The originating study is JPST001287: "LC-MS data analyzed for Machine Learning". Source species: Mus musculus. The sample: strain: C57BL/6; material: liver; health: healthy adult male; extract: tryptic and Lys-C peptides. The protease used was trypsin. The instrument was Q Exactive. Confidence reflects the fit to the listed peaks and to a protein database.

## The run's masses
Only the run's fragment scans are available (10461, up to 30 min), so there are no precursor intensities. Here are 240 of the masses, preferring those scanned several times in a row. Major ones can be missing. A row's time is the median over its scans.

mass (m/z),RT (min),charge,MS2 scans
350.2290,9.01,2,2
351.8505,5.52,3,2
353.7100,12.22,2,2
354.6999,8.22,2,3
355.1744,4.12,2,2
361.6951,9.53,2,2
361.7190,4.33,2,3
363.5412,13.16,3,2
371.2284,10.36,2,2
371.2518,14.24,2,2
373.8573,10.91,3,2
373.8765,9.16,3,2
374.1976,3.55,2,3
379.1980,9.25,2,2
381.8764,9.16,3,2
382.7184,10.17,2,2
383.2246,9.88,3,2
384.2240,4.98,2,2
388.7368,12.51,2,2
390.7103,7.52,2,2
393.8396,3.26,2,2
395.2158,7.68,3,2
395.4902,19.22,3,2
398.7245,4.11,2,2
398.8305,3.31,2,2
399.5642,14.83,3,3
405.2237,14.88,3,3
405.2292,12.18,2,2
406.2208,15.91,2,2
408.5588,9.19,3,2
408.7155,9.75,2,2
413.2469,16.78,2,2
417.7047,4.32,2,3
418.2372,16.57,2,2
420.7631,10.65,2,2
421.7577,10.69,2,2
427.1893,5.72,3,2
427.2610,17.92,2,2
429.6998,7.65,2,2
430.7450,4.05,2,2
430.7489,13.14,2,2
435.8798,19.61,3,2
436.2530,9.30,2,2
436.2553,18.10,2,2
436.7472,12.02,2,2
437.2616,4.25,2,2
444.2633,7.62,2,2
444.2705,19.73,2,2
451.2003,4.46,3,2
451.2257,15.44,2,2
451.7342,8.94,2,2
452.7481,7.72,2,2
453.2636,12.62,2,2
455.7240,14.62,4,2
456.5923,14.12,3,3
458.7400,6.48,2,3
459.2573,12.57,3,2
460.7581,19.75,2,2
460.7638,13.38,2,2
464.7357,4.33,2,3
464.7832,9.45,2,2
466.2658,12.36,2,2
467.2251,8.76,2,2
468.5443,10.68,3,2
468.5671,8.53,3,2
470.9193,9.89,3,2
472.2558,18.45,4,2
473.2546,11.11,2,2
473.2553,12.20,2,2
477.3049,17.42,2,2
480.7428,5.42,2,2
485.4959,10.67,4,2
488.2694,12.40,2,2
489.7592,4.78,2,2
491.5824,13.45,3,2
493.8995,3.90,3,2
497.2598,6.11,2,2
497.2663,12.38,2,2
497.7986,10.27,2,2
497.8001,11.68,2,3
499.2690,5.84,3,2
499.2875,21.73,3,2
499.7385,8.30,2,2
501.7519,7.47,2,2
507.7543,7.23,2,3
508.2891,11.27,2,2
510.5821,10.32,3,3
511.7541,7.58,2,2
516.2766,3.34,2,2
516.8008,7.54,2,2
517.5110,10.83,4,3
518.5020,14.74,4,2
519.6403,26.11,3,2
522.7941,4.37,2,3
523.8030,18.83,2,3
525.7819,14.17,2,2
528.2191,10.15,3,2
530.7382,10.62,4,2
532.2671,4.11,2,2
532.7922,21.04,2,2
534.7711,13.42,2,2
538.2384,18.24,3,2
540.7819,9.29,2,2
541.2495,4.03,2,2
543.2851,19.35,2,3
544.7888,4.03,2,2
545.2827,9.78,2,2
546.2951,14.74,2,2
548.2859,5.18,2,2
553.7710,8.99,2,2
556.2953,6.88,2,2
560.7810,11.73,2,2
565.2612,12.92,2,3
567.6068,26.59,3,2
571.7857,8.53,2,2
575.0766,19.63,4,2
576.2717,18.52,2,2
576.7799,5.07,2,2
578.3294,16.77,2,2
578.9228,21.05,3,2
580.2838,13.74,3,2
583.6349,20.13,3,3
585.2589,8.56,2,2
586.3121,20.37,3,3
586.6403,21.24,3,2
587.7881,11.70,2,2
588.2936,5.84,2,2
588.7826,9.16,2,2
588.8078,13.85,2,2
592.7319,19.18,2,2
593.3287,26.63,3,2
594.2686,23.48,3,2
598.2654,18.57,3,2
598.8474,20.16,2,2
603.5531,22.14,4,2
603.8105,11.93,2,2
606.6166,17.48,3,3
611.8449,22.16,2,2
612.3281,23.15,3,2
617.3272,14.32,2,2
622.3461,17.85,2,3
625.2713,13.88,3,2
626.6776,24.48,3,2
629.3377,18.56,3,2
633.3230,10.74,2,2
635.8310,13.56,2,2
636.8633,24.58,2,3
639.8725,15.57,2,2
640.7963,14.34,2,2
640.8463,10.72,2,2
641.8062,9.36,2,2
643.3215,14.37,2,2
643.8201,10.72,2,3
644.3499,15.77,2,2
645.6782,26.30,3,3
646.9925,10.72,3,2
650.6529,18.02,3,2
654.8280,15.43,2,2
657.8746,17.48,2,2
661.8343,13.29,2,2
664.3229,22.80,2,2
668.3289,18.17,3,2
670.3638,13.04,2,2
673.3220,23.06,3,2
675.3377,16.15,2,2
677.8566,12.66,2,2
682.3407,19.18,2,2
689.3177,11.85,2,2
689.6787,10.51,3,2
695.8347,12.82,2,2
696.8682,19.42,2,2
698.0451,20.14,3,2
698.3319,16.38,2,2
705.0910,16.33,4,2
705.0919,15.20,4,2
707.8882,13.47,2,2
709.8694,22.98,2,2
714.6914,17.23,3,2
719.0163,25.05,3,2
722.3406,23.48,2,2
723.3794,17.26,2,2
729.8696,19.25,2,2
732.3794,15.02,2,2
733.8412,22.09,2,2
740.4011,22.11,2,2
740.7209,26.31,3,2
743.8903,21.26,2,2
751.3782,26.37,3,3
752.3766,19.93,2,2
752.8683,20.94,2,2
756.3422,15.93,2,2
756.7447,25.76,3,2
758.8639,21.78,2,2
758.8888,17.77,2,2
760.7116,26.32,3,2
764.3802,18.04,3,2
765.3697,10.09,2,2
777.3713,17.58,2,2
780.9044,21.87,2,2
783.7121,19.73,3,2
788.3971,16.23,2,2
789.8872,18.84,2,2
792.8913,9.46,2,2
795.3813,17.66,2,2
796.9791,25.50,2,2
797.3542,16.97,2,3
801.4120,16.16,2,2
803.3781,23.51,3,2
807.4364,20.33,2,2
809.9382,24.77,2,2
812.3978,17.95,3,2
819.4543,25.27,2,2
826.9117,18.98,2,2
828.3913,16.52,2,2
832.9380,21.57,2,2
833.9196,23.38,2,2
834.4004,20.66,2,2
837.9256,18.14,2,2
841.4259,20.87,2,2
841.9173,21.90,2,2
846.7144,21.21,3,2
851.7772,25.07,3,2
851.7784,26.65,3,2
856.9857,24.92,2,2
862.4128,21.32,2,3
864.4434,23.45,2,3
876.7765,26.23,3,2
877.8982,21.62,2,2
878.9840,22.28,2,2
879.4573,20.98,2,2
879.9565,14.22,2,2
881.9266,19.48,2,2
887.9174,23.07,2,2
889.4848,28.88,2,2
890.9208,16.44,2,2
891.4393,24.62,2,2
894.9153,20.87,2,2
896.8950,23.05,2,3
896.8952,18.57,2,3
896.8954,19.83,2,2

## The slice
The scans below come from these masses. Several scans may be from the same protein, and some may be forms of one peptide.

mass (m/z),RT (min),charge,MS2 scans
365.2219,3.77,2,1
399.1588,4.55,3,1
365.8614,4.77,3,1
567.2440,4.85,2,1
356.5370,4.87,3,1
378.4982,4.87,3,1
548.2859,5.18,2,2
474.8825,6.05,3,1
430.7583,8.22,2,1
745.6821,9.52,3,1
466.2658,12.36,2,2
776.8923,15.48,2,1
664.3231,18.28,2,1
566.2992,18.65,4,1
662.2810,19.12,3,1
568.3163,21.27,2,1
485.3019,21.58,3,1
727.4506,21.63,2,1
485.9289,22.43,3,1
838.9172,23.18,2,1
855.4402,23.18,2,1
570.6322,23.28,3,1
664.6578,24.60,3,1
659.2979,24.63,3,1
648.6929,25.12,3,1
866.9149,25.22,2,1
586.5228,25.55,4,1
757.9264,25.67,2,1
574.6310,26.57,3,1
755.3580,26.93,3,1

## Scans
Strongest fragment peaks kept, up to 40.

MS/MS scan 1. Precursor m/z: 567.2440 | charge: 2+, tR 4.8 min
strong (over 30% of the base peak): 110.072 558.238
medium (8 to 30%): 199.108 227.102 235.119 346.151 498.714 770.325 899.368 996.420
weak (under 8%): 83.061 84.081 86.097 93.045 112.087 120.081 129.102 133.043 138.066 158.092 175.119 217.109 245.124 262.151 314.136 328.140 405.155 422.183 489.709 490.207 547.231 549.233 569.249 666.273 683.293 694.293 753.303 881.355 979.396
Fragment matches: y1 +R (175.119); y2 +S (262.151); y3 +C[+57.0215] (422.183); y4 +F (569.249); y5 +N (683.293); y6 +S (770.325); y7 +E (899.368); y8 +P (996.420); y8++ (498.714); b2 +HP (235.119); y1-NH3 (158.092); y2-NH3 (245.124); y3-NH3 (405.155); y5-NH3 (666.273); y6-NH3 (753.303); y7-H2O (881.355); y8-NH3 (979.396); y8-H2O++ (489.709); b2-H2O (217.109); b3-H2O (346.151); b5-H2O (547.231); b6-H2O (694.293); p-H2O++ (558.238); int. PE-CO (199.108); int. PE (227.102); int. PES (314.136); imm(H) (110.072); imm(R-NH3) (112.087); imm(F) (120.081); imm(C(cam)) (133.043); y8-H2O++ isotope (490.207)
Candidates, best first:
- HPESNFC[+57.0215]SR: confident, 99%
Source protein: Alcohol dehydrogenase 1 (Adh1, P00329)

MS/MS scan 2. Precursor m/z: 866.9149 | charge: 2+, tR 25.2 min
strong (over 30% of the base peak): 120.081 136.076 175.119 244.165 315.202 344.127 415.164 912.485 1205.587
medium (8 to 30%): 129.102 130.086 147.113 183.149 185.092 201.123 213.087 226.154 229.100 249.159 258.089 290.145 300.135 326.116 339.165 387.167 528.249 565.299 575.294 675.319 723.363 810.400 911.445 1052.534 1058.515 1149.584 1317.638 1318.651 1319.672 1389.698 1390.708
Fragment matches: y1 +K (147.113); y2 +P (244.165); y5 +TGY (565.299); y7 +GT (723.363); y8 +S (810.400); y9 +T (911.445); y10 +F (1058.515); y11 +F (1205.587); y12 +I (1318.651); y13 +A (1389.698); b2 +DP (213.087); b3 +M (344.127); b4 +A (415.164); b5 +I (528.249); b6 +F (675.319); y1-H2O (129.102); y1-NH3 (130.086); y2-H2O (226.154); b3-H2O (326.116); a2 (185.092); a4 (387.167); int. PM (229.100); int. PMA (300.135); imm(F) (120.081); imm(Y) (136.076); y13 isotope (1390.708)
Candidates, best first:
- DPMAIFFTSGTTGYPK: confident, 99%
Source protein: Acyl-coenzyme A synthetase ACSM1, mitochondrial (Acsm1, Q91VA0)

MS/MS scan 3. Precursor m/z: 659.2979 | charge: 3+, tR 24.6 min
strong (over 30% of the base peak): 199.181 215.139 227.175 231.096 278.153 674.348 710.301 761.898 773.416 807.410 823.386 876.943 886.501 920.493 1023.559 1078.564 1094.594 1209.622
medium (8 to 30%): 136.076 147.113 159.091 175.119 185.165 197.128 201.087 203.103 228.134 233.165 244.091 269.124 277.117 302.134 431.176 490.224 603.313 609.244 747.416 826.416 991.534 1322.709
Fragment matches: y1 +K (147.113); y2 +M (278.153); y6 (710.301); y7 +L (823.386); b2 +EN (244.091)
Candidates, best first:
- ENMQVFEFQLTSEDMK: fairly confident, 90%
Source protein: Estradiol 17 beta-dehydrogenase 5 (Akr1c6, P70694)

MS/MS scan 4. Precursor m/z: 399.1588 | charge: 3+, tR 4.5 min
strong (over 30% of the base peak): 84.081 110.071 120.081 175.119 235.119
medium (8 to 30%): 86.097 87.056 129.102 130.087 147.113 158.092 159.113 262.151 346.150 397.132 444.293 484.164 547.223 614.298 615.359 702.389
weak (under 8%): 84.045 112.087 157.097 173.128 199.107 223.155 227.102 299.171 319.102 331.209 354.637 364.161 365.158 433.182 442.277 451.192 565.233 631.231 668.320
Relative to scan 1, this peptide measures about 61.98 Da heavier. Shared peaks include scan 1's b2, y1 and y2. Shifted by that mass: scan 1's y3 to 484.164, y4 to 631.231.
Fragment matches: y1 +R (175.119); y2 +S (262.151); y3 +C[+119.0041] (484.164); y4 +F (631.231); b2 +HP (235.119); b3 +E (364.161); b4 +S (451.192); b5 +N (565.233); y1-NH3 (158.092); b3-H2O (346.150); b4-H2O (433.182); b5-H2O (547.223); int. PE-CO (199.107); int. PE (227.102); imm(E-H2O) (84.045); imm(N) (87.056); imm(H) (110.071); imm(R-NH3) (112.087); imm(F) (120.081)
Candidates, best first:
- HPESNFC[+119.0041]SR: fairly confident, 90%
Source protein: Alcohol dehydrogenase 1 (Adh1, P00329)

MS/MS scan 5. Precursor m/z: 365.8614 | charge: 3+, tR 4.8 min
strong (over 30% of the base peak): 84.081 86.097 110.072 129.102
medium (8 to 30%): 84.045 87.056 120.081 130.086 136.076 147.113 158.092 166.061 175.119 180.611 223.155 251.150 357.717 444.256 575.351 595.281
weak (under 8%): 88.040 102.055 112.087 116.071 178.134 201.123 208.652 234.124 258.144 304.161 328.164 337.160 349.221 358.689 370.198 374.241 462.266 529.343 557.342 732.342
Fragment matches: y1 +K (147.113); y5 (595.281); y6 +H (732.342); b2 +IH (251.150); y1-H2O (129.102); y1-NH3 (130.086); b6-NH3++ (328.164); a2 (223.155); imm(K-NH3) (84.081); imm(L/I) (86.097); imm(N) (87.056); imm(H) (110.072); imm(Y) (136.076)
Candidates, best first:
- IHLHGNNYK: confident, 99%
Source protein: Alpha-tocopherol transfer protein (Ttpa, Q8BWP5)

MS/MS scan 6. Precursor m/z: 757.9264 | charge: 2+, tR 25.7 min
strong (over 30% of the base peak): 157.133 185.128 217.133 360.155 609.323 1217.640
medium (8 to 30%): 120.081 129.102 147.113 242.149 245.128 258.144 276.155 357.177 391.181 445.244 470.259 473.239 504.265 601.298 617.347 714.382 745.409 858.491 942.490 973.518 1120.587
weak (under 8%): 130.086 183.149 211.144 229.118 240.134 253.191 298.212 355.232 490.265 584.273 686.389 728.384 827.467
Fragment matches: y1 +K (147.113); y2 +E (276.155); y3 +D (391.181); y4 +I (504.265); y5 +I (617.347); y6 +Q (745.409); y7 +L (858.491); y8 +D (973.518); y9 +F (1120.587); y10 +P (1217.640); y10++ (609.323); b2 +AI (185.128); b3 +L (298.212); y1-H2O (129.102); y1-NH3 (130.086); y2-H2O (258.144); y6-NH3 (728.384); a2 (157.133); int. LP-CO (183.149); int. LP (211.144); int. PF-CO (217.133); int. DL (229.118); int. LQ (242.149); int. PF (245.128); int. LQI (355.232); int. DLQ (357.177); int. PFD (360.155); int. DLQI (470.259); int. LPFD (473.239); int. PFDLQ (601.298); int. PFDLQI (714.382); imm(F) (120.081)
Candidates, best first:
- AILPFDLQIIDEK: confident, 99%
Source protein: Acyl-coenzyme A synthetase ACSM1, mitochondrial (Acsm1, Q91VA0)

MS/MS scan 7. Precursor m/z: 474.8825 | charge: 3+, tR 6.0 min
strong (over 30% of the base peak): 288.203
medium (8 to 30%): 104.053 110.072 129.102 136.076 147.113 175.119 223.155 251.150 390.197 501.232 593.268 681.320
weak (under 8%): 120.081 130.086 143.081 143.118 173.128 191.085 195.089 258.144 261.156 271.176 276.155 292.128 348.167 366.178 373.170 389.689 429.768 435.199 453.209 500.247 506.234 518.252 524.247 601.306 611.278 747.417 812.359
Fragment matches: y1 +K (147.113); y2 +E (276.155); y3 +N (390.197); y4 +Q (518.252); y5 +Y (681.320); y6 +M (812.359); b2 +HI (251.150); b3 +D (366.178); b4 +S (453.209); b5 +A (524.247); b6 +S (611.278); y1-H2O (129.102); y1-NH3 (130.086); y2-H2O (258.144); y3-NH3 (373.170); y4-H2O (500.247); y4-NH3 (501.232); b3-H2O (348.167); b4-H2O (435.199); b5-H2O (506.234); b6-H2O (593.268); a2 (223.155); int. YQ (292.128); imm(M) (104.053); imm(H) (110.072); imm(Y) (136.076)
Candidates, best first:
- HIDSASMYQNEK: confident, 99%
Source protein: Estradiol 17 beta-dehydrogenase 5 (Akr1c6, P70694)

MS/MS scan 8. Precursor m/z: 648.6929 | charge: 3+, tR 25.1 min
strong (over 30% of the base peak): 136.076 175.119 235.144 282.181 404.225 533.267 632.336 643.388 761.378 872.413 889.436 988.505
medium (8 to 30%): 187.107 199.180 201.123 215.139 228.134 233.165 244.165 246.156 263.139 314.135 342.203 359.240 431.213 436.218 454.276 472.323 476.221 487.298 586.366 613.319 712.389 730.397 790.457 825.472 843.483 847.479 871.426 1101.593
Fragment matches: y1 +R (175.119); y3 +TQ (404.225); y4 +E (533.267); y5 +V (632.336); y6 +E (761.378); y7 +Q (889.436); y8 +V (988.505); y9 +I (1101.593); b2 +VS (187.107); b7 (730.397); b8 +L (843.483); y7-H2O (871.426); y7-NH3 (872.413); y7-H2O++ (436.218); b3-H2O (282.181); b7-H2O (712.389); b8-H2O (825.472); int. SL (201.123); int. IT (215.139); int. VQ (228.134); int. ITSE (431.213)
Candidates, best first:
- VSLITSELIVQEVETQR: confident, 99%
Source protein: Alpha-tocopherol transfer protein (Ttpa, Q8BWP5)

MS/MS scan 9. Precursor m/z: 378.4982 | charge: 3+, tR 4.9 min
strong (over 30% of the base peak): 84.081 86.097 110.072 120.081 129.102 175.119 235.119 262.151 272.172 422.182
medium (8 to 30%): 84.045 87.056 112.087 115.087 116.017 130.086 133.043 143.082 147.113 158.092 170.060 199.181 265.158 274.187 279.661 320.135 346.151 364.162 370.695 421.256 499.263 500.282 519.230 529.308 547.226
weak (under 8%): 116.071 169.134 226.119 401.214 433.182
The same neutral mass as scan 1, in a different charge state and at about the same time. Shared peaks include scan 1's b2, y1, y2 and y3.
Fragment matches: y1 +R (175.119); y2 +S (262.151); y3 +C[+57.0215] (422.182); b2 +HP (235.119); b3 +E (364.162); y1-NH3 (158.092); b3-H2O (346.151); b4-H2O (433.182); b5-H2O (547.226); imm(E-H2O) (84.045); imm(N) (87.056); imm(H) (110.072); imm(R-NH3) (112.087); imm(F) (120.081); imm(C(cam)) (133.043)
Candidates, best first:
- HPESNFC[+57.0215]SR: confident, 99%
Source protein: Alcohol dehydrogenase 1 (Adh1, P00329)

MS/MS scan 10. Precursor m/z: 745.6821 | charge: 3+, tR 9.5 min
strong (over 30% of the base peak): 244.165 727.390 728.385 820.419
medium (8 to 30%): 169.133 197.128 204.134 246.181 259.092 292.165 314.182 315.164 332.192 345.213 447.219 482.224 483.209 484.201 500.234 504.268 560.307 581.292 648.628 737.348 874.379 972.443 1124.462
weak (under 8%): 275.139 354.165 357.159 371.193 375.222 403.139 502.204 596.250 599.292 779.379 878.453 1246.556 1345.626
Fragment matches: y2 +GK (204.134); y3 +Q (332.192); y4 +N[+0.9840] (447.219); y5 +L (560.307); y7 +PY (820.419); y10 +EC[+57.0215]H (1246.556); y11 +V (1345.626); y12++ +Q (737.348); y14++ +C[+57.0215]N (874.379); y16++ +PV (972.443); y16+++ (648.628); b2 +YK (292.165); y3-H2O (314.182); y3-NH3 (315.164); b2-NH3 (275.139); int. PVC[+57.0215] (357.159); int. C[+57.0215]NQ (403.139); int. VC[+57.0215]NQ (502.204)
Candidates, best first:
- YKPVC[+57.0215]NQVEC[+57.0215]HPYLN[+0.9840]QGK: confident, 99%
Source protein: Estradiol 17 beta-dehydrogenase 5 (Akr1c6, P70694)

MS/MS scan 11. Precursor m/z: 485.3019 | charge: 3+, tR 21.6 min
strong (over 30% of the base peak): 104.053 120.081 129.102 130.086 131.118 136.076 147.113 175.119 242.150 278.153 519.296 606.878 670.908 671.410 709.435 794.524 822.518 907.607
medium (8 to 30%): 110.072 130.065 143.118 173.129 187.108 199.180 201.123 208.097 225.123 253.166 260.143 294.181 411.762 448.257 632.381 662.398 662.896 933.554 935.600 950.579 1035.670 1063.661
Fragment matches: y1 +K (147.113); y2 +M (278.153); y4 +GI (448.257); y5 +A (519.296); y6 +I (632.381); y11++ (606.878); y12++ +Q (670.908); b2 +LQ (242.150); b6 (709.435); b7 +L (822.518); b7++ (411.762); b8 +I (935.600); b10 +AG (1063.661); y1-H2O (129.102); y1-NH3 (130.086); y2-H2O (260.143); y12-NH3++ (662.398); b2-NH3 (225.123); a7 (794.524); a8 (907.607); a10 (1035.670); imm(M) (104.053); y12-NH3++ isotope (662.896); y12++ isotope (671.410)
Candidates, best first:
- LQLRPTLIAGIMK: confident, 99%
Source protein: Glutathione S-transferase kappa 1 (Gstk1, Q9DCM2)

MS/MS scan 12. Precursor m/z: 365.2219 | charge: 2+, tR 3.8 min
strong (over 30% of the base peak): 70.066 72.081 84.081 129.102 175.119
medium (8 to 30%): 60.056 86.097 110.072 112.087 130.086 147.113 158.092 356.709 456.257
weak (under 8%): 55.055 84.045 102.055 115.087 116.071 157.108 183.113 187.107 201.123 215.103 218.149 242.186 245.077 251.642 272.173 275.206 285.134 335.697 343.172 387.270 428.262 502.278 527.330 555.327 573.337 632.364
Fragment matches: y1 +R (175.119); b5 (456.257); b6 +V (555.327); y1-H2O (157.108); y1-NH3 (158.092); a5 (428.262); a6 (527.330); p-NH3++ (356.709); imm(V) (72.081); imm(Q-NH3) (84.045); imm(K-NH3) (84.081); imm(R-NH3) (112.087)
Candidates, best first:
- QKAAGVR: doubtful, 30%
- RKGSGPK: doubtful, 10%
- something else: tentative, 60%
Another sequence also explains some of the peaks.
Source protein: Microfibrillar-associated protein 1A (Mfap1a, C0HKD8), if the peptide is right

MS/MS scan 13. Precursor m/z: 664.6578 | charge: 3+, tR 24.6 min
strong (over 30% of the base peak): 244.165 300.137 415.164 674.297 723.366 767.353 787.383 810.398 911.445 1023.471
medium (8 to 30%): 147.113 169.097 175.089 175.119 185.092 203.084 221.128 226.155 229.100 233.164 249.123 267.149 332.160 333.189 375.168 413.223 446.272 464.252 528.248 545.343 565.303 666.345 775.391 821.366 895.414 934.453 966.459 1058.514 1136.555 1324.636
Against scan 2, the neutral mass is about 259.14 Da heavier. Shared peaks include scan 2's y1, y2, y7, y8, y9 and y10. Moved by the same mass: scan 2's b4 to 674.297 (b6 here), b5 to 787.383 (b7 here), b6 to 934.453 (b8 here).
Fragment matches: y1 +K (147.113); y2 +P (244.165); y4 +GY (464.252); y6 +TT (666.345); y7 +G (723.366); y8 +S (810.398); y9 +T (911.445); y10 +F (1058.514); b3 +MKD (375.168); b6 +PMA (674.297); b7 +I (787.383); b8 +F (934.453); y2-H2O (226.155); int. MA-CO (175.089); int. MA (203.084); int. FT-CO (221.128); int. PM (229.100); int. FT (249.123); int. PMA (300.137); int. PMAI (413.223); int. DPMA (415.164)
Candidates, best first:
- MKDPMAIFFTSGTTGYPK: confident, 99%
Source protein: Acyl-coenzyme A synthetase ACSM1, mitochondrial (Acsm1, Q91VA0)

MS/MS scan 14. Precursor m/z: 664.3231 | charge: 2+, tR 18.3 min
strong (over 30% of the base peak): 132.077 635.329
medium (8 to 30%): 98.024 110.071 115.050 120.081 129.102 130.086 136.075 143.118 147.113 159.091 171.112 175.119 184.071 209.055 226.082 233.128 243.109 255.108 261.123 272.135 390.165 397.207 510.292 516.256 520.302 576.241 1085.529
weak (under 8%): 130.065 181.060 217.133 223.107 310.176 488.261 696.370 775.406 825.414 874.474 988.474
Fragment matches: y1 +K (147.113); y2 +Y (310.176); y3 +S (397.207); y4 +I (510.292); y5 +W (696.370); y6 +E (825.414); y7 +Y (988.474); y8 +P (1085.529); b2 +NQ (243.109); y1-H2O (129.102); y1-NH3 (130.086); b2-NH3 (226.082); int. PYE (390.165); int. PYEW (576.241); imm(Y) (136.075); imm(W) (159.091)
Candidates, best first:
- NQPYEWISYK: fairly confident, 90%
Source protein: Long-chain-fatty-acid--CoA ligase 1 (Acsl1, P41216)

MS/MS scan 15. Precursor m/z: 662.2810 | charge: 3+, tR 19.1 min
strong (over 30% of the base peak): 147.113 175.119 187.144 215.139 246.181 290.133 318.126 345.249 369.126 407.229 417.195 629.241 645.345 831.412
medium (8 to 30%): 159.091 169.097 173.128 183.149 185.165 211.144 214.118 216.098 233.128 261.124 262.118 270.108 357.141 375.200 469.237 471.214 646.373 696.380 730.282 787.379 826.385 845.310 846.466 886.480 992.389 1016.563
Fragment matches: y1 +K (147.113); y2 +C[+119.0041] (369.126); y4 +PY (629.241); y5 +T (730.282); y6 +D (845.310); y7 +F (992.389); b2 +TL (215.139); a2 (187.144); int. PGD (270.108); int. SPGD (357.141)
Candidates, best first:
- TLSPGDSFSTFDTPYC[+119.0041]K: tentative, 40%
- something else: tentative, 60%
Source protein: Omega-amidase NIT2 (Nit2, Q9JHW2), if the peptide is right

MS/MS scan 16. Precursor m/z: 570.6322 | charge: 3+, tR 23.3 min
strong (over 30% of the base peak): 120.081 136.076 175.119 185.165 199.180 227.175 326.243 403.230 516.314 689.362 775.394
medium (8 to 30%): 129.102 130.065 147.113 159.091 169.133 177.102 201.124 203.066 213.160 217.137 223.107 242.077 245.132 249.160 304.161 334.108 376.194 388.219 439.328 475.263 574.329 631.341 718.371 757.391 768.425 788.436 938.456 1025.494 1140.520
Fragment matches: y1 +R (175.119); y2 +E (304.161); y3 +V (403.230); y4 +L (516.314); y5 +D (631.341); y6 +S (718.371); y7 +G (775.394); y8 +Y (938.456); y9 +S (1025.494); y10 +D (1140.520); b2 +II (227.175); b3 +V (326.243); b4 +I (439.328); y7-H2O (757.391); a2 (199.180); int. IV-CO (185.165); int. DS (203.066); int. IV (213.160); int. IM-CO (217.137); int. IM (245.132); int. MDS (334.108); imm(Y) (136.076)
Candidates, best first:
- IIVIMDSYGSDLVER: confident, 99%
Source protein: Long-chain-fatty-acid--CoA ligase 1 (Acsl1, P41216)

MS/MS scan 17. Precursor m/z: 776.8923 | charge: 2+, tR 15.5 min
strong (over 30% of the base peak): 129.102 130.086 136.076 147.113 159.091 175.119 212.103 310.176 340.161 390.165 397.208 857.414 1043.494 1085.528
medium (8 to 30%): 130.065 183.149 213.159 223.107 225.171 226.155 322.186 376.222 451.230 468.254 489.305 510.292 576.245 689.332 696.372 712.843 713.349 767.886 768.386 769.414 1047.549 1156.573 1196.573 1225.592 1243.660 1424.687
Relative to scan 14, the neutral mass is about 225.14 Da heavier. Shared peaks include that scan's y1, y2, y3, y4, y5 and y8. Shifted by that mass: that scan's b2 to 468.254 (b4 here).
Fragment matches: y1 +K (147.113); y2 +Y (310.176); y3 +S (397.208); y4 +I (510.292); y5 +W (696.372); y8 +PYE (1085.528); y11 +PNQ (1424.687); y11++ (712.843); b2 +KP (226.155); b4 +NQ (468.254); b7 +PYE (857.414); b8 +W (1043.494); b9 +I (1156.573); y1-H2O (129.102); y1-NH3 (130.086); b3-H2O (322.186); b4-NH3 (451.230); b10-H2O (1225.592); p-H2O++ (767.886); p-NH3++ (768.386); int. PN (212.103); int. PNQ (340.161); int. PYE (390.165); int. PYEW (576.245); int. PYEWI (689.332); imm(Y) (136.076); imm(W) (159.091); y11++ isotope (713.349)
Candidates, best first:
- KPNQPYEWISYK: confident, 99%
Source protein: Long-chain-fatty-acid--CoA ligase 1 (Acsl1, P41216)

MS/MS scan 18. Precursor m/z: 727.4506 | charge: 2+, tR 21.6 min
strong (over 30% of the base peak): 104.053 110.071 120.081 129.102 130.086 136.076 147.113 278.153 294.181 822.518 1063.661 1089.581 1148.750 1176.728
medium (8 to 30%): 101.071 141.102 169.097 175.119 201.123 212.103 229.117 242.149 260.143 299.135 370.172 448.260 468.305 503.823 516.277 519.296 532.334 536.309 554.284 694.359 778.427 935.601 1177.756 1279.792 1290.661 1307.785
Same neutral mass as scan 11, in a different charge state and at about the same time. The peaks in common include that scan's b2, b7, b8, b10, y1, y2, y4 and y5.
Fragment matches: y1 +K (147.113); y2 +M (278.153); y4 +GI (448.260); y5 +A (519.296); b2 +LQ (242.149); b7 (822.518); b8 +I (935.601); b8++ (468.305); b9++ +A (503.823); b10 +G (1063.661); b10++ (532.334); b12 +IM (1307.785); y1-H2O (129.102); y1-NH3 (130.086); y2-H2O (260.143); a12 (1279.792); imm(Q) (101.071); imm(M) (104.053)
Candidates, best first:
- LQLRPTLIAGIMK: confident, 99%
Source protein: Glutathione S-transferase kappa 1 (Gstk1, Q9DCM2)

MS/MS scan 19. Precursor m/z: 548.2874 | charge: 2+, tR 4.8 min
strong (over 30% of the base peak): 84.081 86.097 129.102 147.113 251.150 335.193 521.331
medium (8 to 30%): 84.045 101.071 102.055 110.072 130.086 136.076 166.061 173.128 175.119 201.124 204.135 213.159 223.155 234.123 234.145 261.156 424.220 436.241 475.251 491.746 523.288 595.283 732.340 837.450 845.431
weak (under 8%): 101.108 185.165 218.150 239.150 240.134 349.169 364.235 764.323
Same neutral mass as scan 5, in a different charge state and at about the same time. Shared peaks include that scan's b2, y1, y5 and y6.
Fragment matches: y1 +K (147.113); y3 +NY (424.220); y5 +GN (595.283); y6 +H (732.340); y7 +L (845.431); y8++ +H (491.746); b2 +IH (251.150); b3 +L (364.235); y1-H2O (129.102); y1-NH3 (130.086); a2 (223.155); imm(K-NH3) (84.081); imm(L/I) (86.097); imm(K) (101.108); imm(H) (110.072); imm(Y) (136.076)
Candidates, best first:
- IHLHGNNYK: confident, 99%
Source protein: Alpha-tocopherol transfer protein (Ttpa, Q8BWP5)

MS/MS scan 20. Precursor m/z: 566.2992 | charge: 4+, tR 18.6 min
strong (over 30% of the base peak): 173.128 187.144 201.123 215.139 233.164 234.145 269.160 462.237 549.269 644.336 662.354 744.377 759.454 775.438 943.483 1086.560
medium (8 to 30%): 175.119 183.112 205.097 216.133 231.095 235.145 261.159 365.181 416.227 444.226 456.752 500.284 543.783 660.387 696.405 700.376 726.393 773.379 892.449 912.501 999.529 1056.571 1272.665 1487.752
Fragment matches: y2 +SK (234.145); y3 +M (365.181); y4 +P (462.237); y5 +S (549.269); y6 +L (662.354); y8 +HI (912.501); y8++ (456.752); y9 +S (999.529); y10 +S (1086.560); y10++ (543.783); y12 +SV (1272.665); b2 +VT (201.123); b8 (775.438); b16 (1487.752); b16++ (744.377); y2-H2O (216.133); y4-H2O (444.226); y19-H2O++ (892.449); b2-H2O (183.112); b5-H2O (500.284); a2 (173.128); int. TI-CO (187.144); int. FG (205.097); int. TI (215.139); int. IF-CO (233.164); int. IF (261.159)
Candidates, best first:
- VTIFGVSAGGTSVSSHILSPMSK: confident, 99%
Source protein: Pyrethroid hydrolase Ces2a (Ces2a, Q8QZR3)

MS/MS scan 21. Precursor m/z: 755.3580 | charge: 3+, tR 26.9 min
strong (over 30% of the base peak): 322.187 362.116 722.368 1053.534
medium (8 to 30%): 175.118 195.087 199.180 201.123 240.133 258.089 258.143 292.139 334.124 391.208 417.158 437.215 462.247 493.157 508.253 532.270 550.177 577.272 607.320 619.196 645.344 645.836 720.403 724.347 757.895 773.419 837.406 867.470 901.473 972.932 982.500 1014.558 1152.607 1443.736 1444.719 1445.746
Fragment matches: y1 +R (175.118); y2 +F (322.187); y3 +D (437.215); y4 +A (508.253); y5 +V (607.320); y6 +L (720.403); y7 +F (867.470); y8 +D (982.500); y9 +A (1053.534); y10 +V (1152.607); y11++ +H (645.344); y13 +PG (1443.736); y13++ (722.368); y14++ +A (757.895); b3 +C[+39.9949]AF (362.116); b4 +M (493.157); b5 +G (550.177); b6-H2O (619.196); a3 (334.124); int. GH (195.087); int. SL (201.123); int. GSL-H2O (240.133); int. GSL (258.143); int. PGH (292.139); int. PGHV (391.208); int. PGHVA (462.247); int. PGHVAD (577.272)
Candidates, best first:
- C[+39.9949]AFMGSLAPGHVADFLVADFR: leaning, 70%
- something else: doubtful, 30%
Source protein: Ketohexokinase (Khk, P97328), if the peptide is right

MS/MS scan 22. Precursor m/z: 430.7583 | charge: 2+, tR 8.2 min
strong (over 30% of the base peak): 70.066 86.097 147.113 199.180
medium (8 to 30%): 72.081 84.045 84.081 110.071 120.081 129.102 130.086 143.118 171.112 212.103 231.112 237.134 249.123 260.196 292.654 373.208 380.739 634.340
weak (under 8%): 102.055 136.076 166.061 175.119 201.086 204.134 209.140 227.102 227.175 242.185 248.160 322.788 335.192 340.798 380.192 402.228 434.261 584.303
Fragment matches: y1 +K (147.113); y6 (634.340); b2 +LL (227.175); y1-H2O (129.102); y1-NH3 (130.086); a2 (199.180); imm(V) (72.081); imm(E-H2O) (84.045); imm(K-NH3) (84.081); imm(L/I) (86.097); imm(E) (102.055)
Candidates, best first:
- LLASVTEK: leaning, 80%
- something else: doubtful, 20%
Source protein: Glutamate receptor interacting protein 2 (Grip2, G3XA20), if the peptide is right

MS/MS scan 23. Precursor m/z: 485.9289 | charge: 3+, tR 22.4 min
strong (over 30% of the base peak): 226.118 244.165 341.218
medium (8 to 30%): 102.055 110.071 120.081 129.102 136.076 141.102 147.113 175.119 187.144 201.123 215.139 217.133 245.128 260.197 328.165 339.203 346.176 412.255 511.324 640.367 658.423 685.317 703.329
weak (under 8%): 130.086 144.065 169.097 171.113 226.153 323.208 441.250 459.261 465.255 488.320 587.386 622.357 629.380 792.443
Fragment matches: y1 +K (147.113); y2 +P (244.165); y3 +P (341.218); y3++ (171.113); y4 +A (412.255); y5 +V (511.324); y6 +E (640.367); b2 +PF (245.128); b3 +T (346.176); b4 +I (459.261); b6 +ED (703.329); y1-H2O (129.102); y1-NH3 (130.086); y2-H2O (226.153); y3-H2O (323.208); y6-H2O (622.357); b3-H2O (328.165); b4-H2O (441.250); b6-H2O (685.317); a2 (217.133); int. AP-CO (141.102); int. AP (169.097); int. TI-CO (187.144); int. TI (215.139); imm(E) (102.055); imm(F) (120.081)
Candidates, best first:
- PFTIEDIEVAPPK: confident, 99%
Source protein: Alcohol dehydrogenase 1 (Adh1, P00329)

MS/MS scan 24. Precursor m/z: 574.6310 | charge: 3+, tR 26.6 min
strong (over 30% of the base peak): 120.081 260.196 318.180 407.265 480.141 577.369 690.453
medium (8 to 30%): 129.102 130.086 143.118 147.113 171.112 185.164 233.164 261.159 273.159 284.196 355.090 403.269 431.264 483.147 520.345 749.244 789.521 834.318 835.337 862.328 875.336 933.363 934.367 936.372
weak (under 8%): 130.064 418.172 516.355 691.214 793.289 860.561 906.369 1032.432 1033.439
Fragment matches: y1 +K (147.113); y2 +L (260.196); y3 +F (407.265); y4 +I (520.345); y5 +G (577.369); y6 +L (690.453); y7 +V (789.521); y8 +A (860.561); b2 +AV (171.112); b7 (749.244); b8 +L (862.328); b9 +A (933.363); b10 +V (1032.432); y1-H2O (129.102); y1-NH3 (130.086); a2 (143.118); int. IF-CO (233.164); int. IF (261.159); int. LAV (284.196); int. GIF (318.180); int. LGIF (431.264); imm(F) (120.081); b9 isotope (934.367); b10 isotope (1033.439)
Candidates, best first:
- AVQQPDGLAVLGIFLK, carrying an iron(III) ion in place of three protons (+52.911 Da) at an undetermined site: fairly confident, 90%
Source protein: Carbonic anhydrase 2 (Ca2, P00920)

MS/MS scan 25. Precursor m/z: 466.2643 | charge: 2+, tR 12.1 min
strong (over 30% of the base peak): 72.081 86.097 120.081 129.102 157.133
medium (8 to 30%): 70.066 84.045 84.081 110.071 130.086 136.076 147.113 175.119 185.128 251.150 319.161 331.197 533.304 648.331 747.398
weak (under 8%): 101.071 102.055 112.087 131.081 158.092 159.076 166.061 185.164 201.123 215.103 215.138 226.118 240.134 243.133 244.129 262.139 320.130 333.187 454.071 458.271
Fragment matches: y1 +R (175.119); y3 +SA (333.187); y5 +SL (533.304); y6 +D (648.331); y7 +V (747.398); b2 +AL (185.128); y1-NH3 (158.092); a2 (157.133); int. SA-CO (131.081); int. SA (159.076); int. SL (201.123); int. VD (215.103); imm(V) (72.081); imm(L/I) (86.097); imm(R-NH3) (112.087)
Candidates, best first:
- ALVDSLSAR: confident, 99%
Source protein: Nicotinate phosphoribosyltransferase (Naprt, Q8CC86)

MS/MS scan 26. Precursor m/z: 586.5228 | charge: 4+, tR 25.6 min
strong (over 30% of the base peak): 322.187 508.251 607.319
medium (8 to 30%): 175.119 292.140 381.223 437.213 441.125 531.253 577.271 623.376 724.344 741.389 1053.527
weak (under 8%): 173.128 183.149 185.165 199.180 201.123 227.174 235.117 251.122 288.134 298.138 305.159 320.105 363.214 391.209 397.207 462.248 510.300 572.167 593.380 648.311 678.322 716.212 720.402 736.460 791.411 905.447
Fragment matches: y1 +R (175.119); y2 +F (322.187); y3 +D (437.213); y4 +A (508.251); y5 +V (607.319); y6 +L (720.402); y9 +ADF (1053.527); b3 +C[+119.0041]AF (441.125); b4 +M (572.167); b6 +GS (716.212); y2-NH3 (305.159); int. SL-CO (173.128); int. SL (201.123); int. PGH (292.140); int. PGHV (391.209); int. PGHVA (462.248); int. PGHVAD (577.271)
Candidates, best first:
- C[+119.0041]AFMGSLAPGHVADFLVADFR: fairly confident, 85%
- something else: doubtful, 15%
Source protein: Ketohexokinase (Khk, P97328)

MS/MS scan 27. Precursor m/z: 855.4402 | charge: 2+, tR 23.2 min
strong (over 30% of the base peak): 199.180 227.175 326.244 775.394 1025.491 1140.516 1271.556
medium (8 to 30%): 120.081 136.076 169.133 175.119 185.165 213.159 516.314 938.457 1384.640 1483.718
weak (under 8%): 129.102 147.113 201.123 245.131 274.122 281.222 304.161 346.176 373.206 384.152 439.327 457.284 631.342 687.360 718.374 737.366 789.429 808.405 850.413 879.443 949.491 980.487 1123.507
The same neutral mass as scan 16, in a different charge state and at about the same time. Shared peaks include scan 16's y2, y4, y5, y6, y7, y8, y9 and y10.
Fragment matches: y1 +R (175.119); y2 +E (304.161); y4 +LV (516.314); y5 +D (631.342); y6 +S (718.374); y7 +G (775.394); y8 +Y (938.457); y9 +S (1025.491); y10 +D (1140.516); y11 +M (1271.556); y12 +I (1384.640); y13 +V (1483.718); b2 +II (227.175); b3 +V (326.244); b4 +I (439.327); a2 (199.180); int. IV-CO (185.165); int. IV (213.159); int. IM (245.131); int. IVIM (457.284); imm(Y) (136.076)
Candidates, best first:
- IIVIMDSYGSDLVER: confident, 99%
Source protein: Long-chain-fatty-acid--CoA ligase 1 (Acsl1, P41216)

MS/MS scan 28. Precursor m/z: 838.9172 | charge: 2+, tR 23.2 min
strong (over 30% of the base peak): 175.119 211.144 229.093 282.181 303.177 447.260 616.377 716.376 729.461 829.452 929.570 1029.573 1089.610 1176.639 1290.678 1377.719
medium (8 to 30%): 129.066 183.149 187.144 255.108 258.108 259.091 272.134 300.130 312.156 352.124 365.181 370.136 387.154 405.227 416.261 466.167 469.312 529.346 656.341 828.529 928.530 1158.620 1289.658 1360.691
Fragment matches: y1 +R (175.119); y3 +GA (303.177); y4 +L (416.261); y5 +L (529.346); y6 +S (616.377); y7 +L (729.461); y8 +V (828.529); y9 +T (929.570); y10 +C[+57.0215] (1089.610); y11 +S (1176.639); y12 +N (1290.678); y13 +S (1377.719); b3 +GGN (229.093); b4 +A (300.130); y11-H2O (1158.620); y13-NH3 (1360.691); b5-NH3 (370.136); a4 (272.134); int. GA (129.066)
Candidates, best first:
- GGNASNSC[+57.0215]TVLSLLGAR: fairly confident, 90%
Source protein: Ketohexokinase (Khk, P97328)

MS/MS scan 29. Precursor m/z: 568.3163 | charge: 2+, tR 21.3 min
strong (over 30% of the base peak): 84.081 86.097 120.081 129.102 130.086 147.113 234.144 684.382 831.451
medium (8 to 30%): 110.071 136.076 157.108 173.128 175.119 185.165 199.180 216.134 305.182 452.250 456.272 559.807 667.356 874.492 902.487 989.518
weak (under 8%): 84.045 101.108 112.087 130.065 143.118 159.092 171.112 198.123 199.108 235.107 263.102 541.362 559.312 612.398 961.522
Fragment matches: y1 +K (147.113); y2 +S (234.144); y3 +A (305.182); y4 +F (452.250); b3 +RWL (456.272); b5 +LD (684.382); b6 +F (831.451); b7 +A (902.487); b8 +S (989.518); y1-H2O (129.102); y1-NH3 (130.086); y2-H2O (216.134); y8-H2O (961.522); b5-NH3 (667.356); a7 (874.492); p-H2O++ (559.312); p-NH3++ (559.807); int. DF-CO (235.107); int. DF (263.102); imm(K-NH3) (84.081); imm(L/I) (86.097); imm(K) (101.108); imm(R-NH3) (112.087); imm(F) (120.081); imm(W) (159.092)
Candidates, best first:
- RWLLDFASK: confident, 99%
Source protein: Long-chain-fatty-acid--CoA ligase 1 (Acsl1, P41216)

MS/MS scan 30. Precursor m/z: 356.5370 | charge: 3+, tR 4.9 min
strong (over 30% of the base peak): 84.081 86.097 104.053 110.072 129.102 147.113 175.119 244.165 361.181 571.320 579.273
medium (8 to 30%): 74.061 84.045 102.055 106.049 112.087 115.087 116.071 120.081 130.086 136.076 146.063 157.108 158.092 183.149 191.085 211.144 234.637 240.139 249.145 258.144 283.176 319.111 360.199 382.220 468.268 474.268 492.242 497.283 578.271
Fragment matches: y1 +R (175.119); y3 +AD (361.181); y4 +L (474.268); y5 +P (571.320); b4 (497.283); b4++ (249.145); y1-H2O (157.108); y1-NH3 (158.092); b4-H2O++ (240.139); imm(K-NH3) (84.081); imm(L/I) (86.097); imm(R-NH3) (112.087)
Candidates, best first:
- RKPDPLADR: confident, 99%
Source protein: Solute carrier family 35 (UDP-N-acetylglucosamine (UDP-GlcNAc) transporter), member 3 (Slc35a3, E9Q3V2)

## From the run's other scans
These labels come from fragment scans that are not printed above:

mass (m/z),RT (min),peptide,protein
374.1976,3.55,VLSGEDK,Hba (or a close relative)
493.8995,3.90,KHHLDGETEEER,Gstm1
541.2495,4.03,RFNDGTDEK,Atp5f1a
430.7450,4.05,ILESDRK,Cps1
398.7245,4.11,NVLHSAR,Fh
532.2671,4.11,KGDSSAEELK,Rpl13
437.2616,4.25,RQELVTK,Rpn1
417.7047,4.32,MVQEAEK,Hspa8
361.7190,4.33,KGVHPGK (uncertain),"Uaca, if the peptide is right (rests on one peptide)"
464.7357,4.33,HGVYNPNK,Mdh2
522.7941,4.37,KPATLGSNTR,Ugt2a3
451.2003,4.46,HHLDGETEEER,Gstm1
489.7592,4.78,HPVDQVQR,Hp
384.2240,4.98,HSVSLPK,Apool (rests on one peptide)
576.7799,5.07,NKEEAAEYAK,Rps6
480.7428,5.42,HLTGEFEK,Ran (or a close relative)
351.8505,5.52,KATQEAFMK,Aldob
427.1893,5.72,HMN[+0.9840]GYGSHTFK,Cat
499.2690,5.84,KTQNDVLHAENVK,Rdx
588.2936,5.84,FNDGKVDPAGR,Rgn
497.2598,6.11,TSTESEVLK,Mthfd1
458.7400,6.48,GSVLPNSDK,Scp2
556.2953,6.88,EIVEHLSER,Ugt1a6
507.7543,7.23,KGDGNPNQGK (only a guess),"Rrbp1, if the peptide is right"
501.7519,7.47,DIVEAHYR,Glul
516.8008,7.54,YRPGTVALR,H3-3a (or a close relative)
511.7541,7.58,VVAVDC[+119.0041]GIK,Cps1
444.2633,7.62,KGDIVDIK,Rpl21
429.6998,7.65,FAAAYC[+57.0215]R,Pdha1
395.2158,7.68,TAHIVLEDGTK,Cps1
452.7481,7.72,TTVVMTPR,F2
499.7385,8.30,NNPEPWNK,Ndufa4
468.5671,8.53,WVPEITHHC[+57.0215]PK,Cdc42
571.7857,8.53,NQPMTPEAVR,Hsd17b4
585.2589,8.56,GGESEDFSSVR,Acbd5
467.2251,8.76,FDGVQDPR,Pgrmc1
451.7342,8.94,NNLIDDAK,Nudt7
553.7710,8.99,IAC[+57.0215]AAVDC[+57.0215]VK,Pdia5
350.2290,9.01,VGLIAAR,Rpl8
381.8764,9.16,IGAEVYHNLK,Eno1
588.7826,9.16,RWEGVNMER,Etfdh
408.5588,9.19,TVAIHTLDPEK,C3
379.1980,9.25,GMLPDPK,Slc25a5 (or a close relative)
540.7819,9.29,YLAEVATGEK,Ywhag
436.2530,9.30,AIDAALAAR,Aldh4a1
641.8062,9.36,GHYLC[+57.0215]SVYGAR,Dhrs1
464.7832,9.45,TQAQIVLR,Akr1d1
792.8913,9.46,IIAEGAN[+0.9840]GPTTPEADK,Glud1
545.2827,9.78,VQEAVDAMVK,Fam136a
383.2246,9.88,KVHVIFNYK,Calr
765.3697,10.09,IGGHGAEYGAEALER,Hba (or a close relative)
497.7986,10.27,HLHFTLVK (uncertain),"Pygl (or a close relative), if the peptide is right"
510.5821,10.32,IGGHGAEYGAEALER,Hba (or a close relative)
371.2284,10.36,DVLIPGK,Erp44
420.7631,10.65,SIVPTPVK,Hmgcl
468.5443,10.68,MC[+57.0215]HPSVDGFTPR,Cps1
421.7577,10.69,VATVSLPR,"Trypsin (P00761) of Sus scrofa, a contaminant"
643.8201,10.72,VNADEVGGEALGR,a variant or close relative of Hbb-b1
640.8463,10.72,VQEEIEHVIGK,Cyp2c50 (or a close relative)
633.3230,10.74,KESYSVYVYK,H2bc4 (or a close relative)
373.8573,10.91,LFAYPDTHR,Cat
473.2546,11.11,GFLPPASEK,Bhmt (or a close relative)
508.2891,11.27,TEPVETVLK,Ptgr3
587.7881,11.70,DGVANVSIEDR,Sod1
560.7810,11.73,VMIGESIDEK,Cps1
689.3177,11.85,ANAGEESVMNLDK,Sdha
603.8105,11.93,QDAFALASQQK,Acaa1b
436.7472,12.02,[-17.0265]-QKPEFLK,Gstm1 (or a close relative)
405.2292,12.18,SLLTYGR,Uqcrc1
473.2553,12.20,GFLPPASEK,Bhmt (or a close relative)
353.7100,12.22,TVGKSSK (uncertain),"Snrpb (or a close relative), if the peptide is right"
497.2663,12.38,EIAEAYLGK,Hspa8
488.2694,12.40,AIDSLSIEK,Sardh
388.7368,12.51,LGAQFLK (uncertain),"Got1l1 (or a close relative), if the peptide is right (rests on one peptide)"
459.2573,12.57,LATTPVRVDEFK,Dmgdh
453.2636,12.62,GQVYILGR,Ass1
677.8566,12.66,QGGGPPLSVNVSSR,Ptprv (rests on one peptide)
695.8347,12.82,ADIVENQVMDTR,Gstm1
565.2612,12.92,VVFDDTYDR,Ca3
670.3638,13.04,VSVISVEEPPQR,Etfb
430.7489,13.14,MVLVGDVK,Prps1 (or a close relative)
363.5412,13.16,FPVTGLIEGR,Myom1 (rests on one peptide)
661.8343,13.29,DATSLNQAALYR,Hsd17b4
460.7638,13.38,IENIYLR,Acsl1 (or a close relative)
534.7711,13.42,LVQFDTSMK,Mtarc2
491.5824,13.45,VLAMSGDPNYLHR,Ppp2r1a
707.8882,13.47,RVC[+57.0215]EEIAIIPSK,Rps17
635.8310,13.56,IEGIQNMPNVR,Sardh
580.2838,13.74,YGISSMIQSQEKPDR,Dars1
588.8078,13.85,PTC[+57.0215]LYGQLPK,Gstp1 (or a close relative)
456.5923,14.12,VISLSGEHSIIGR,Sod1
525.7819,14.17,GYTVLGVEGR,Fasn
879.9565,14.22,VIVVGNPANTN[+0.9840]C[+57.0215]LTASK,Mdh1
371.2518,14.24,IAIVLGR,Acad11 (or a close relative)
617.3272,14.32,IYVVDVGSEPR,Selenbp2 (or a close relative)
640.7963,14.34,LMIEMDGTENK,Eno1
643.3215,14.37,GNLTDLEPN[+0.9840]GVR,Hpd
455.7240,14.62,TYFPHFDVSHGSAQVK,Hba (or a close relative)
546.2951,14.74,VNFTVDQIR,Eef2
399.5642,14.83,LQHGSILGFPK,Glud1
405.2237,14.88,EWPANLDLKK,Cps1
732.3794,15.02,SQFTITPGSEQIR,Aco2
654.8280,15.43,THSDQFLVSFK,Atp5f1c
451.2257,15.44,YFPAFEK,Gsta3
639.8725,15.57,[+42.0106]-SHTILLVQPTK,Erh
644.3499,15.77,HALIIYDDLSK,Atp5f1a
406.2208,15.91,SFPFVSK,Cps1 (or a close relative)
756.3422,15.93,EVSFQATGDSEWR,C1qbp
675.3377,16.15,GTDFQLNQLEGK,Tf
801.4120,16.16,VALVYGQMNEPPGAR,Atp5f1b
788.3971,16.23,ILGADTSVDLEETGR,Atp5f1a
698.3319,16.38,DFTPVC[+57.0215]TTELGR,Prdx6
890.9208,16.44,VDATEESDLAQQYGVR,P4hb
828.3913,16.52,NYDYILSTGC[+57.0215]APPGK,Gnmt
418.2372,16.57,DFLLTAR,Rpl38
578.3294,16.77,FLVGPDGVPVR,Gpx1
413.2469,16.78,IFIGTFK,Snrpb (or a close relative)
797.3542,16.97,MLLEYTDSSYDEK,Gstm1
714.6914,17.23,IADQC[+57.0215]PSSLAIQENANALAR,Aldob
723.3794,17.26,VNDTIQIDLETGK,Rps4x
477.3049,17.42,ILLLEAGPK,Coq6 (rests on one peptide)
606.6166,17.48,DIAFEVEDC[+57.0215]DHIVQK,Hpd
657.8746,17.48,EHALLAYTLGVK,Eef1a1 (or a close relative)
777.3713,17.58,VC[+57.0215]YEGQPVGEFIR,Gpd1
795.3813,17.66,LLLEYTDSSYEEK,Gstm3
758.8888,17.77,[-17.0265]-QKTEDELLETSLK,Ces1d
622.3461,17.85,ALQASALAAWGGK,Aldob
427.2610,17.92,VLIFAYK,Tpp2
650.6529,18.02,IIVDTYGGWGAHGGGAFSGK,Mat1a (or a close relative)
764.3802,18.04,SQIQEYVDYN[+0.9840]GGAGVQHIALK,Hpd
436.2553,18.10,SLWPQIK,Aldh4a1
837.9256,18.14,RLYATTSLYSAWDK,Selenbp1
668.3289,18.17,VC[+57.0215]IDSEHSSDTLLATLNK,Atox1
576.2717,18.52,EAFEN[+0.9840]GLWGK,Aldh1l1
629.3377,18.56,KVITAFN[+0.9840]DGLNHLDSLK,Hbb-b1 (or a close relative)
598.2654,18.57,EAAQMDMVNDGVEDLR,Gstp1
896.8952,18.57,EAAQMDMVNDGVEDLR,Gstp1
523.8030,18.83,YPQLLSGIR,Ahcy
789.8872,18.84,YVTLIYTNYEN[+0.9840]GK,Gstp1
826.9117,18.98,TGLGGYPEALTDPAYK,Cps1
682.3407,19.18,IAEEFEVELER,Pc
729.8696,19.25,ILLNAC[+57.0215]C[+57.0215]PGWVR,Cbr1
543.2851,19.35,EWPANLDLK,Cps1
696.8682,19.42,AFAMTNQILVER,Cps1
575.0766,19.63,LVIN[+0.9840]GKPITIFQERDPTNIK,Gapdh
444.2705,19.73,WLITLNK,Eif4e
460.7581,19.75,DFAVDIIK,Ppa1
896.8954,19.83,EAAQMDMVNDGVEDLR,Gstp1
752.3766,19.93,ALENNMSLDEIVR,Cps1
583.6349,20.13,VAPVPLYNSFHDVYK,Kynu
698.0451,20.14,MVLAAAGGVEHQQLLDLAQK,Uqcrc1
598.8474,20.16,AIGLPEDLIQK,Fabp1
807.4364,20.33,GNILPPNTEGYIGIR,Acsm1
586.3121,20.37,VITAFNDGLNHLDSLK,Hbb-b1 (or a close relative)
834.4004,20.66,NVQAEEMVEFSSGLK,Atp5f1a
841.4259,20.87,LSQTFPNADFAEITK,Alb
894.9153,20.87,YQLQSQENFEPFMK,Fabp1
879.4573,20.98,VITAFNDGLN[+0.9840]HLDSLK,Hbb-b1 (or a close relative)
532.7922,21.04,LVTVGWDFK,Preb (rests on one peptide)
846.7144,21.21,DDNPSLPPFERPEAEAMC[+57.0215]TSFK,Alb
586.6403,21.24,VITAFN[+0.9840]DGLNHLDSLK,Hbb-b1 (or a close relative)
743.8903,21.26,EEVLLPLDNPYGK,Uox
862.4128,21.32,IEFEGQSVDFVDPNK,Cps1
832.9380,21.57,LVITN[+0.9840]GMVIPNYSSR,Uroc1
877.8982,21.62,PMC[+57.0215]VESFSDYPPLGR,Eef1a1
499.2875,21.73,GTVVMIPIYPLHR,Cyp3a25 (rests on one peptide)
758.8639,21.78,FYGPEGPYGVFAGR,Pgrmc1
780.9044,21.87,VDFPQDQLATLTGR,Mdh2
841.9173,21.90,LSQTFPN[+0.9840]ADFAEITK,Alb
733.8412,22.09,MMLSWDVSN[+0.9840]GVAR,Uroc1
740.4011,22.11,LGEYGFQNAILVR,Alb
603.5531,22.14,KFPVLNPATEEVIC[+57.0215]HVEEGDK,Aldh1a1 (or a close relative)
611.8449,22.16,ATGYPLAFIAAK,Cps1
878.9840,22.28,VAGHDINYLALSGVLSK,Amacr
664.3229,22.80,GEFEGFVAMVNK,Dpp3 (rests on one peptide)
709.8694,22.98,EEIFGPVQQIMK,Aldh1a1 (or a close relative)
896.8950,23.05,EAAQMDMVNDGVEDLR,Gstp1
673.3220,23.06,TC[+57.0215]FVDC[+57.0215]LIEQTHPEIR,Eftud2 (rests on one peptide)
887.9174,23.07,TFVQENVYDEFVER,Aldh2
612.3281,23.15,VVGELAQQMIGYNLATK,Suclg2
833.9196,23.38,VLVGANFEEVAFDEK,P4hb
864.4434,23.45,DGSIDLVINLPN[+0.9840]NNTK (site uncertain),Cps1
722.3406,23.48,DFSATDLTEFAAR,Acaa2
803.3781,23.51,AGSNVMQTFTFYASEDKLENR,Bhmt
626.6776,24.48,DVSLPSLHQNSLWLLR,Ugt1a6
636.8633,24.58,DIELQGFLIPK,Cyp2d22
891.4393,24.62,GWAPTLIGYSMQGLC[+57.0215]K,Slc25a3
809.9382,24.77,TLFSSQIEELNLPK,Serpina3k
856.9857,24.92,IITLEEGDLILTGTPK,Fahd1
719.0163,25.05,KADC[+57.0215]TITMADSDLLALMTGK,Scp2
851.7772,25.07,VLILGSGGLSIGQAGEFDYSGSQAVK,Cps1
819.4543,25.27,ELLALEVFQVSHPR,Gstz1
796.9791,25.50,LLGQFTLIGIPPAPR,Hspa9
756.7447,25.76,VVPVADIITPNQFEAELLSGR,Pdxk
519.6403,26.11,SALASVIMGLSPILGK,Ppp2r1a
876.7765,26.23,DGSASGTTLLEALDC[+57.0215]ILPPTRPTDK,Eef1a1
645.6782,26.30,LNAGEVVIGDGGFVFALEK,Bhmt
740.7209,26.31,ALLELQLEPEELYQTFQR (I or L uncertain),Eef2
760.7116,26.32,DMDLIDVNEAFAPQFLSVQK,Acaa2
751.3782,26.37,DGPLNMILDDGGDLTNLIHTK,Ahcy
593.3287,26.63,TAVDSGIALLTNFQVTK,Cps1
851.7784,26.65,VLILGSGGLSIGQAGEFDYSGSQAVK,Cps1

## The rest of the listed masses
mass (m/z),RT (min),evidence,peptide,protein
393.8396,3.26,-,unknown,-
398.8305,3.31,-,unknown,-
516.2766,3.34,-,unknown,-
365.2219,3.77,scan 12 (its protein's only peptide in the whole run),QKAAGVR (only a guess),"Mfap1a, if the peptide is right (rests on one peptide)"
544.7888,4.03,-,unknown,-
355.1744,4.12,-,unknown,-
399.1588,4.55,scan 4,HPESNFC[+119.0041]SR,Adh1
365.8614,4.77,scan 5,IHLHGNNYK,Ttpa
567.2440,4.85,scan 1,HPESNFC[+57.0215]SR,Adh1
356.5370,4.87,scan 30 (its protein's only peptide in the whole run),RKPDPLADR,Slc35a3 (rests on one peptide)
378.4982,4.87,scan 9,HPESNFC[+57.0215]SR,Adh1
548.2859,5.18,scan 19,IHLHGNNYK,Ttpa
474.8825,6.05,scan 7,HIDSASMYQNEK,Akr1c6
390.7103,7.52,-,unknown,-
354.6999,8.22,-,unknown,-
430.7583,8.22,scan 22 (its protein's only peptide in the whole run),LLASVTEK (uncertain),"Grip2, if the peptide is right (rests on one peptide)"
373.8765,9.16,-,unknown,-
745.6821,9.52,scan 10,YKPVC[+57.0215]NQVEC[+57.0215]HPYLN[+0.9840]QGK,Akr1c6
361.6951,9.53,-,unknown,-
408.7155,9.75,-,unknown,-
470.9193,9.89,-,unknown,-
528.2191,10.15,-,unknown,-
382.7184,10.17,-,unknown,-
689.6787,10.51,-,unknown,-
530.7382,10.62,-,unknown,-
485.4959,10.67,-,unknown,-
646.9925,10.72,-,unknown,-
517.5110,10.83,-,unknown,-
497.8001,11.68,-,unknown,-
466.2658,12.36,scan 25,ALVDSLSAR,Naprt
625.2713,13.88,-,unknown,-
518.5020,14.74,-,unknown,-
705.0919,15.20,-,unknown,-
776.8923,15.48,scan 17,KPNQPYEWISYK,Acsl1
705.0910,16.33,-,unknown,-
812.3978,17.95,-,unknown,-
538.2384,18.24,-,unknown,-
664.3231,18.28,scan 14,NQPYEWISYK,Acsl1
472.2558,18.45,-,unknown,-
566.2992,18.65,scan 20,VTIFGVSAGGTSVSSHILSPMSK,Ces2a
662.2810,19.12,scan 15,TLSPGDSFSTFDTPYC[+119.0041]K (only a guess),"Nit2, if the peptide is right"
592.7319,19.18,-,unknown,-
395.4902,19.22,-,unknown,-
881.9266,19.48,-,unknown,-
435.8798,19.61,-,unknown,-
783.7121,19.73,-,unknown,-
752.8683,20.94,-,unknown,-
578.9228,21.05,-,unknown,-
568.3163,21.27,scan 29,RWLLDFASK,Acsl1
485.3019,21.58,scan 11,LQLRPTLIAGIMK,Gstk1
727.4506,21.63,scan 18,LQLRPTLIAGIMK,Gstk1
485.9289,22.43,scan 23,PFTIEDIEVAPPK,Adh1
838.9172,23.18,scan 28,GGNASNSC[+57.0215]TVLSLLGAR,Khk
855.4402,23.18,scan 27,IIVIMDSYGSDLVER,Acsl1
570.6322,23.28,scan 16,IIVIMDSYGSDLVER,Acsl1
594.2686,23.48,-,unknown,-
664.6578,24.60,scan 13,MKDPMAIFFTSGTTGYPK,Acsm1
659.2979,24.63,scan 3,ENMQVFEFQLTSEDMK,Akr1c6
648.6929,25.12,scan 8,VSLITSELIVQEVETQR,Ttpa
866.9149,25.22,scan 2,DPMAIFFTSGTTGYPK,Acsm1
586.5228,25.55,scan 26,C[+119.0041]AFMGSLAPGHVADFLVADFR,Khk
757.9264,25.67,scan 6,AILPFDLQIIDEK,Acsm1
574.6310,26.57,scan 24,"AVQQPDGLAVLGIFLK and an iron(III) ion in place of three protons (+52.911 Da), position not fixed by the fragments",Ca2
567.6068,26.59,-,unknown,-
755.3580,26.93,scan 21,C[+39.9949]AFMGSLAPGHVADFLVADFR (uncertain),"Khk, if the peptide is right"
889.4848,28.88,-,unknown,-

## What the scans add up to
- Scans 1, 4, 9 and 23: 2 peptides of Alcohol dehydrogenase 1 (Adh1, P00329). These scans cover residues 21-33 and 106-114 of its 375 residues.
- Scans 2, 6 and 13: 3 peptides of Acyl-coenzyme A synthetase ACSM1, mitochondrial (Acsm1, Q91VA0). These scans cover residues 213-230 and 388-400 of its 573 residues.
- Scans 3, 7 and 10: 3 peptides of Estradiol 17 beta-dehydrogenase 5 (Akr1c6, P70694). These scans cover residues 48-59, 184-201 and 279-294 of its 323 residues.
- Scans 5, 8 and 19: 2 peptides of Alpha-tocopherol transfer protein (Ttpa, Q8BWP5). These scans cover residues 135-151 and 222-230 of its 278 residues.
- Scans 14, 16, 17, 27 and 29: 4 peptides of Long-chain-fatty-acid--CoA ligase 1 (Acsl1, P41216). These scans cover residues 114-125, 224-238 and 388-396 of its 699 residues.
- Scans 26 and 28: 2 peptides of Ketohexokinase (Khk, P97328). These scans cover residues 40-77 of its 298 residues. Scan 21 may belong here too.